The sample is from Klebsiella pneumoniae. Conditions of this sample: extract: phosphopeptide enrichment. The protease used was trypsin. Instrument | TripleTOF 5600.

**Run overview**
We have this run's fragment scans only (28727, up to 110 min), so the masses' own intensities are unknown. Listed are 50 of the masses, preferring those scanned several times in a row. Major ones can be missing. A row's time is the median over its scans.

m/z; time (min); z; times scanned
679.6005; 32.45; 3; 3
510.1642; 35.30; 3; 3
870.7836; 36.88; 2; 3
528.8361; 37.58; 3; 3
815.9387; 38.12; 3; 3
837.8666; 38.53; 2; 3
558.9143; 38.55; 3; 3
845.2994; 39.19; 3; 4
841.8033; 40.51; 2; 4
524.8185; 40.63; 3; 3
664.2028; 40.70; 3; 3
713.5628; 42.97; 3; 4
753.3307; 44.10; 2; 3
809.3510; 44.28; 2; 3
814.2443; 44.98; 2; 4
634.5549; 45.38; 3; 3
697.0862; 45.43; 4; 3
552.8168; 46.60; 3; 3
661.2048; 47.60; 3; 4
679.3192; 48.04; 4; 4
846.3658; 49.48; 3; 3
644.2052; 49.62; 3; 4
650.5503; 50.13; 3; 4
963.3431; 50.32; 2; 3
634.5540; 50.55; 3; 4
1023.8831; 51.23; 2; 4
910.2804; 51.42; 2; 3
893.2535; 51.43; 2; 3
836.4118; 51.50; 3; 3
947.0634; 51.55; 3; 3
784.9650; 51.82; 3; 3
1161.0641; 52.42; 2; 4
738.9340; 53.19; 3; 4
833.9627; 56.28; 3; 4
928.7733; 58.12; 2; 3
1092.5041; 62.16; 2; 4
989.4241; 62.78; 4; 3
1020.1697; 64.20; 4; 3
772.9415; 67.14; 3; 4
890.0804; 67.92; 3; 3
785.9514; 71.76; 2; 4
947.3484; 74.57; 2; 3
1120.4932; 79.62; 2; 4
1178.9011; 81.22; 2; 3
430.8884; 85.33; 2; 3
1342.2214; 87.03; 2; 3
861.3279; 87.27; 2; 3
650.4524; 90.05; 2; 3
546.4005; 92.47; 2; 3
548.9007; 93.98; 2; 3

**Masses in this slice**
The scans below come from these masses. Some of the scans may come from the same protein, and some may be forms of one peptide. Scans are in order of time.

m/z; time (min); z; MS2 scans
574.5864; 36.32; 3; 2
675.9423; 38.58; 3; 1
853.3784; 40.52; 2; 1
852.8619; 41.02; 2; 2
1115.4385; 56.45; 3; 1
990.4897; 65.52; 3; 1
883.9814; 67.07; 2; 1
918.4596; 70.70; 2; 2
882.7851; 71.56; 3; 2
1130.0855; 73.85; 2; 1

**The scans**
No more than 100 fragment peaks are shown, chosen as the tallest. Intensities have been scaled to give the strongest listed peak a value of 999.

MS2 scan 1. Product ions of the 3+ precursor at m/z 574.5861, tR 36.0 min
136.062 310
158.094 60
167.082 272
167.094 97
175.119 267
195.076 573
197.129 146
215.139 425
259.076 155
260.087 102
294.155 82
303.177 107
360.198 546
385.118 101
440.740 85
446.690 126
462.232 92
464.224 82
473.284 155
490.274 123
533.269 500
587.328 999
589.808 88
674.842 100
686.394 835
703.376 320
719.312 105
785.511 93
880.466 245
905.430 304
Peak identities:
  175.119 y1
  303.177 y3
  360.198 y4
  473.284 y5
  587.328 y6
  686.394 y7
  880.466 y9
  440.740 y9^2+
  490.274 y10^2+
  158.094 y1-NH3
  674.842 y14-H3PO4^2+
  259.076 b2-NH3
  294.155 int. VGH
Ranking: {"QM(+15.99)GNS(+79.97)EVGHVNLGAGR": 0.99}
Source protein: 2,3-bisphosphoglycerate-independent phosphoglycerate mutase (gpmM, A0AAW8AF86)

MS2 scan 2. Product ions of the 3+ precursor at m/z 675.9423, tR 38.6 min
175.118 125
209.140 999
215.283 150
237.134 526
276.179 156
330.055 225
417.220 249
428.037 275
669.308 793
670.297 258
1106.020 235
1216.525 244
Peak identities:
  175.118 y1
  417.220 y3
  669.308 y5
  237.134 b2
  1216.525 y10-H3PO4
  209.140 a2
Ranking: {"HVDTVC(+57.02)IS(+79.97)SYDHDNQR": 0.45, "HVDTVC(+57.02)ISS(+79.97)YDHDNQR": 0.30, "HVDT(+79.97)VC(+57.02)ISSYDHDNQR": 0.10}
The peaks do not settle the modification site.
Source protein: Xanthine-guanine phosphoribosyltransferase (gpt, A6T532)

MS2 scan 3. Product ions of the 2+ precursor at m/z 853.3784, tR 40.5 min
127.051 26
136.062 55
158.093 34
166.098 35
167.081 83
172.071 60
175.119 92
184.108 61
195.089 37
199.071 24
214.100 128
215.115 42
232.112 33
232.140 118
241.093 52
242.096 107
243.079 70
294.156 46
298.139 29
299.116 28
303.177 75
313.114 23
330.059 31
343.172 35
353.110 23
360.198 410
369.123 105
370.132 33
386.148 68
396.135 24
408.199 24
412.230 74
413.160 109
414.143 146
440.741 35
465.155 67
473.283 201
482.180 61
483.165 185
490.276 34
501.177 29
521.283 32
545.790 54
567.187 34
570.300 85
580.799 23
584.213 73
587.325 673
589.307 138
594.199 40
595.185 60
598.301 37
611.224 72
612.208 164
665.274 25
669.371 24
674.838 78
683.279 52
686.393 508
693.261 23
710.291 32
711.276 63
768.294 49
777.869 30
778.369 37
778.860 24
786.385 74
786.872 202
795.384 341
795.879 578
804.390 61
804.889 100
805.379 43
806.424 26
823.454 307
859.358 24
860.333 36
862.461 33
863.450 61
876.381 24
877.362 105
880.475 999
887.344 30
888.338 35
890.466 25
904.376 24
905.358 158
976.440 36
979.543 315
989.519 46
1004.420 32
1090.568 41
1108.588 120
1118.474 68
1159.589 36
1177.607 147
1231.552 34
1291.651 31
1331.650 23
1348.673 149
Relative to scan 1, this peptide measures about 15.99 Da lighter. Shared peaks include scan 1's y3, y4, y5, y6, y7, y9, y9^2+ and y10^2+.
Peak identities:
  175.119 y1
  232.140 y2
  303.177 y3
  360.198 y4
  473.283 y5
  587.325 y6
  686.393 y7
  823.454 y8
  412.230 y8^2+
  880.475 y9
  440.741 y9^2+
  979.543 y10
  490.276 y10^2+
  1108.588 y11
  158.093 y1-NH3
  215.115 y2-NH3
  343.172 y4-NH3
  570.300 y6-NH3
  669.371 y7-NH3
  806.424 y8-NH3
  863.450 y9-NH3
  1090.568 y11-H2O
  545.790 y11-H2O^2+
  1177.607 y12-H3PO4
  589.307 y12-H3PO4^2+
  1291.651 y13-H3PO4
  1348.673 y14-H3PO4
  674.838 y14-H3PO4^2+
  242.096 b2-H2O
  243.079 b2-NH3
  299.116 b3-H2O
  413.160 b4-H2O
  414.143 b4-NH3
  665.274 b12-NH3^2+
  232.112 a2
  804.390 p-H3PO4^2+
  172.071 int. GN
  195.089 int. GH
  294.156 int. VGH
  408.199 int. GHVN
  804.889 p-H3PO4^2+ isotope
Ranking: {"QMGNS(+79.97)EVGHVNLGAGR": 0.99}
Source protein: 2,3-bisphosphoglycerate-independent phosphoglycerate mutase (gpmM, A0AAW8AF86)

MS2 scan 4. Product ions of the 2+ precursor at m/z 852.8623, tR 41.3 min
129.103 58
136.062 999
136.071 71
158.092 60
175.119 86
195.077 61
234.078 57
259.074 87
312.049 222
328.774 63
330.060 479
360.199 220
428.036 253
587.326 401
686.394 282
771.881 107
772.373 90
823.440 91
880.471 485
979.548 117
Relative to scan 1, this peptide measures about 17.03 Da lighter. Shared peaks include scan 1's y1, y4, y6, y7 and y9.
Peak identities:
  175.119 y1
  360.199 y4
  587.326 y6
  686.394 y7
  880.471 y9
  979.548 y10
  259.074 b2
  158.092 y1-NH3
  195.077 b2-CH4SO
Ranking: {"(-17.03)-QM(+15.99)GNS(+79.97)EVGHVNLGAGR": 0.99}
Source protein: 2,3-bisphosphoglycerate-independent phosphoglycerate mutase (gpmM, A0AAW8AF86)

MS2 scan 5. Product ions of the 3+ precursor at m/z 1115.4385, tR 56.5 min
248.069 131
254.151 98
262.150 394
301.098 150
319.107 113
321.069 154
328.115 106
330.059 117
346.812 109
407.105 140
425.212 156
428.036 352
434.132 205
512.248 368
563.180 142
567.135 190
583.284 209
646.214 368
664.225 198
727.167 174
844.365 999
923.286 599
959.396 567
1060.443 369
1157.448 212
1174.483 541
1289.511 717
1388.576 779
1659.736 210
Peak identities:
  262.150 y2
  425.212 y3
  512.248 y4
  583.284 y5
  844.365 y7
  959.396 y8
  1060.443 y9
  1174.483 y10
  1289.511 y11
  1388.576 y12
  1659.736 y15
  248.069 b2
  319.107 b3
  434.132 b4
  563.180 b5
  664.225 b6
  1157.448 y10-NH3
  301.098 b3-H2O
  646.214 b6-H2O
  321.069 int. C(+57.02)C(+57.02)
  407.105 int. C(+57.02)MD
  567.135 int. C(+57.02)C(+57.02)MD
Ranking: {"C(+57.02)SADETPVC(+57.02)C(+57.02)C(+57.02)MDVGTIVDNTDC(+57.02)TASYSR": 0.99}
Source protein: DUF406 family protein (ETE67_23885, A0A483IDS5)

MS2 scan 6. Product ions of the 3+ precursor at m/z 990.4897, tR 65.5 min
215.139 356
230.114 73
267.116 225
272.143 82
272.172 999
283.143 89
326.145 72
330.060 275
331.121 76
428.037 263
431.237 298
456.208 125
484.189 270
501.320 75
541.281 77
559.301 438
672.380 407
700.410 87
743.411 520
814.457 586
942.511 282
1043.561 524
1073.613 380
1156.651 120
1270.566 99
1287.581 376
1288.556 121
Peak identities:
  431.237 y4
  559.301 y5
  672.380 y6
  743.411 y7
  814.457 y8
  942.511 y9
  1043.561 y10
  1156.651 y11
  215.139 b2
  1287.581 b11
  1270.566 b11-NH3
  230.114 int. TQ
  456.208 int. PVSGD
Ranking: {"TLLMDEQDHGFPVSGDALTQAAIQAANR": 0.90}
Source protein: Cytidine deaminase (cdd, A6TBN1)

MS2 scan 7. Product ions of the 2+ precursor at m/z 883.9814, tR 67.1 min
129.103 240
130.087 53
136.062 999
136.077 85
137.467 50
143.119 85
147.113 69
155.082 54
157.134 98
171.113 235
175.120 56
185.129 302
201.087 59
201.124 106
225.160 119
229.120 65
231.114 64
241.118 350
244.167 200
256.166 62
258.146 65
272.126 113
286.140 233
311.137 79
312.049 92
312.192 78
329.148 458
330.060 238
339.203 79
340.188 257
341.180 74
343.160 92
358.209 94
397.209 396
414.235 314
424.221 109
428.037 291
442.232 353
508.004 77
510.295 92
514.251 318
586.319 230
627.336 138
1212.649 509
Peak identities:
  147.113 y1
  244.167 y2
  358.209 y3
  586.319 y5
  1212.649 y11
  272.126 b3
  329.148 b4
  442.232 b5
  129.103 y1-H2O
  130.087 y1-NH3
  341.180 y3-NH3
  311.137 b4-H2O
  424.221 b5-H2O
  414.235 a5
  286.140 int. PTS
  312.192 int. LPT
  343.160 int. VEN
  514.251 int. PTSLD
  627.336 int. PTSLDI
Ranking: {"DGVGLLPTSLDIVENPK": 0.99}
Source protein: Lipoprotein (metQ_1, A0A0J2G7X7)

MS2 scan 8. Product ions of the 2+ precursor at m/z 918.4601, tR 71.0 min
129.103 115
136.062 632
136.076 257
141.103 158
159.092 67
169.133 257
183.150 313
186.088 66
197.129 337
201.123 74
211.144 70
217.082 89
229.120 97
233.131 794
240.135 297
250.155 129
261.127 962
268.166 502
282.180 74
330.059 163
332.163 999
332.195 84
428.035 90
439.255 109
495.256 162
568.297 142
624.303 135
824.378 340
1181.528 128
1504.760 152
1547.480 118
Peak identities:
  332.195 y3
  495.256 y4
  624.303 y5
  824.378 y7
  1181.528 y10
  1504.760 y13
  261.127 b2
  332.163 b3
  129.103 y1-H2O
  197.129 b2-CH4SO
  268.166 b3-CH4SO
  233.131 a2
  183.150 int. PI-CO
  186.088 int. QG
  201.123 int. LD-CO
  211.144 int. PI
  229.120 int. LD
  282.180 int. IAP
  439.255 int. PILD
  568.297 int. PILDE
  136.076 Imm-Y
Ranking: {"M(+15.99)IAPILDEIAEEYQGK": 0.90}
Source protein: Thioredoxin (trxA, A0A5C2LKH3)

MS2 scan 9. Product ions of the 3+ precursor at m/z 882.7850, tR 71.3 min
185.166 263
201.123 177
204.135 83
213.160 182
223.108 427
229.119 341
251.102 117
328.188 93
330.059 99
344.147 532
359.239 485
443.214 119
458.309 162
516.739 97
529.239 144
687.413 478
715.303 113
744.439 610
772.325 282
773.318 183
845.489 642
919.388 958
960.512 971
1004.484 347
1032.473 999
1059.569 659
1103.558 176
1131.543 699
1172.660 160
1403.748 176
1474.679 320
Peak identities:
  359.239 y3
  458.309 y4
  687.413 y7
  744.439 y8
  845.489 y9
  960.512 y10
  1059.569 y11
  1172.660 y12
  529.239 b5
  715.303 b7
  772.325 b8
  919.388 b9
  1032.473 b10
  516.739 b10^2+
  1131.543 b11
  1474.679 b14
  1004.484 a10
  185.166 int. IV-CO
  201.123 int. ID-CO
  213.160 int. IV
  229.119 int. ID
  328.188 int. VID
  344.147 int. IDD
  443.214 int. VIDD
Ranking: {"RAEGDGEGFIVIDDLVDTGGTAVAIR": 0.99}
Source protein: Xanthine-guanine phosphoribosyltransferase (gpt, A6T532)

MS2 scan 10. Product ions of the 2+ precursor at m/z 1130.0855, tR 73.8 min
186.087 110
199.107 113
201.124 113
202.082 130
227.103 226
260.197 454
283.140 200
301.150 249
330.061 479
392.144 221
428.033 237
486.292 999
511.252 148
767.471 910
Peak identities:
  260.197 y2
  486.292 y4
  767.471 y7
  202.082 b2
  301.150 b3
  283.140 b3-H2O
  511.252 b5-H2O
  199.107 int. PE-CO
  227.103 int. PE
  392.144 int. DEF
Ranking: {"NSVIDEFVVC(+57.02)DTIPLAPEIK": 0.90}
Source protein: Ribose-phosphate pyrophosphokinase (prsA, A0A2X3C568)

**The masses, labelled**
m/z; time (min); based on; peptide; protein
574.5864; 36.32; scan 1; QM(+15.99)GNS(+79.97)EVGHVNLGAGR; gpmM
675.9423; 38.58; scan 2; HVDTVC(+57.02)IS(+79.97)SYDHDNQR (site uncertain); gpt
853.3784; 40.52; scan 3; QMGNS(+79.97)EVGHVNLGAGR; gpmM
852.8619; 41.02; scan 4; (-17.03)-QM(+15.99)GNS(+79.97)EVGHVNLGAGR; gpmM
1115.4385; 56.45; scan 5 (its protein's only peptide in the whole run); C(+57.02)SADETPVC(+57.02)C(+57.02)C(+57.02)MDVGTIVDNTDC(+57.02)TASYSR; DUF406 family protein (A0A483IDS5) (rests on one peptide)
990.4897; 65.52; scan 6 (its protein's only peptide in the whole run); TLLMDEQDHGFPVSGDALTQAAIQAANR; cdd (rests on one peptide)
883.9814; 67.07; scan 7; DGVGLLPTSLDIVENPK; Lipoprotein (A0A0J2G7X7)
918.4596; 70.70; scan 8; M(+15.99)IAPILDEIAEEYQGK; trxA
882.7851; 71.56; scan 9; RAEGDGEGFIVIDDLVDTGGTAVAIR; gpt
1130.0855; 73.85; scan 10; NSVIDEFVVC(+57.02)DTIPLAPEIK; prsA

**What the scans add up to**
- Scans 2 and 9: 2 peptides of Xanthine-guanine phosphoribosyltransferase (gpt, A6T532). These scans cover residues 54-69 and 76-101 of its 152 residues.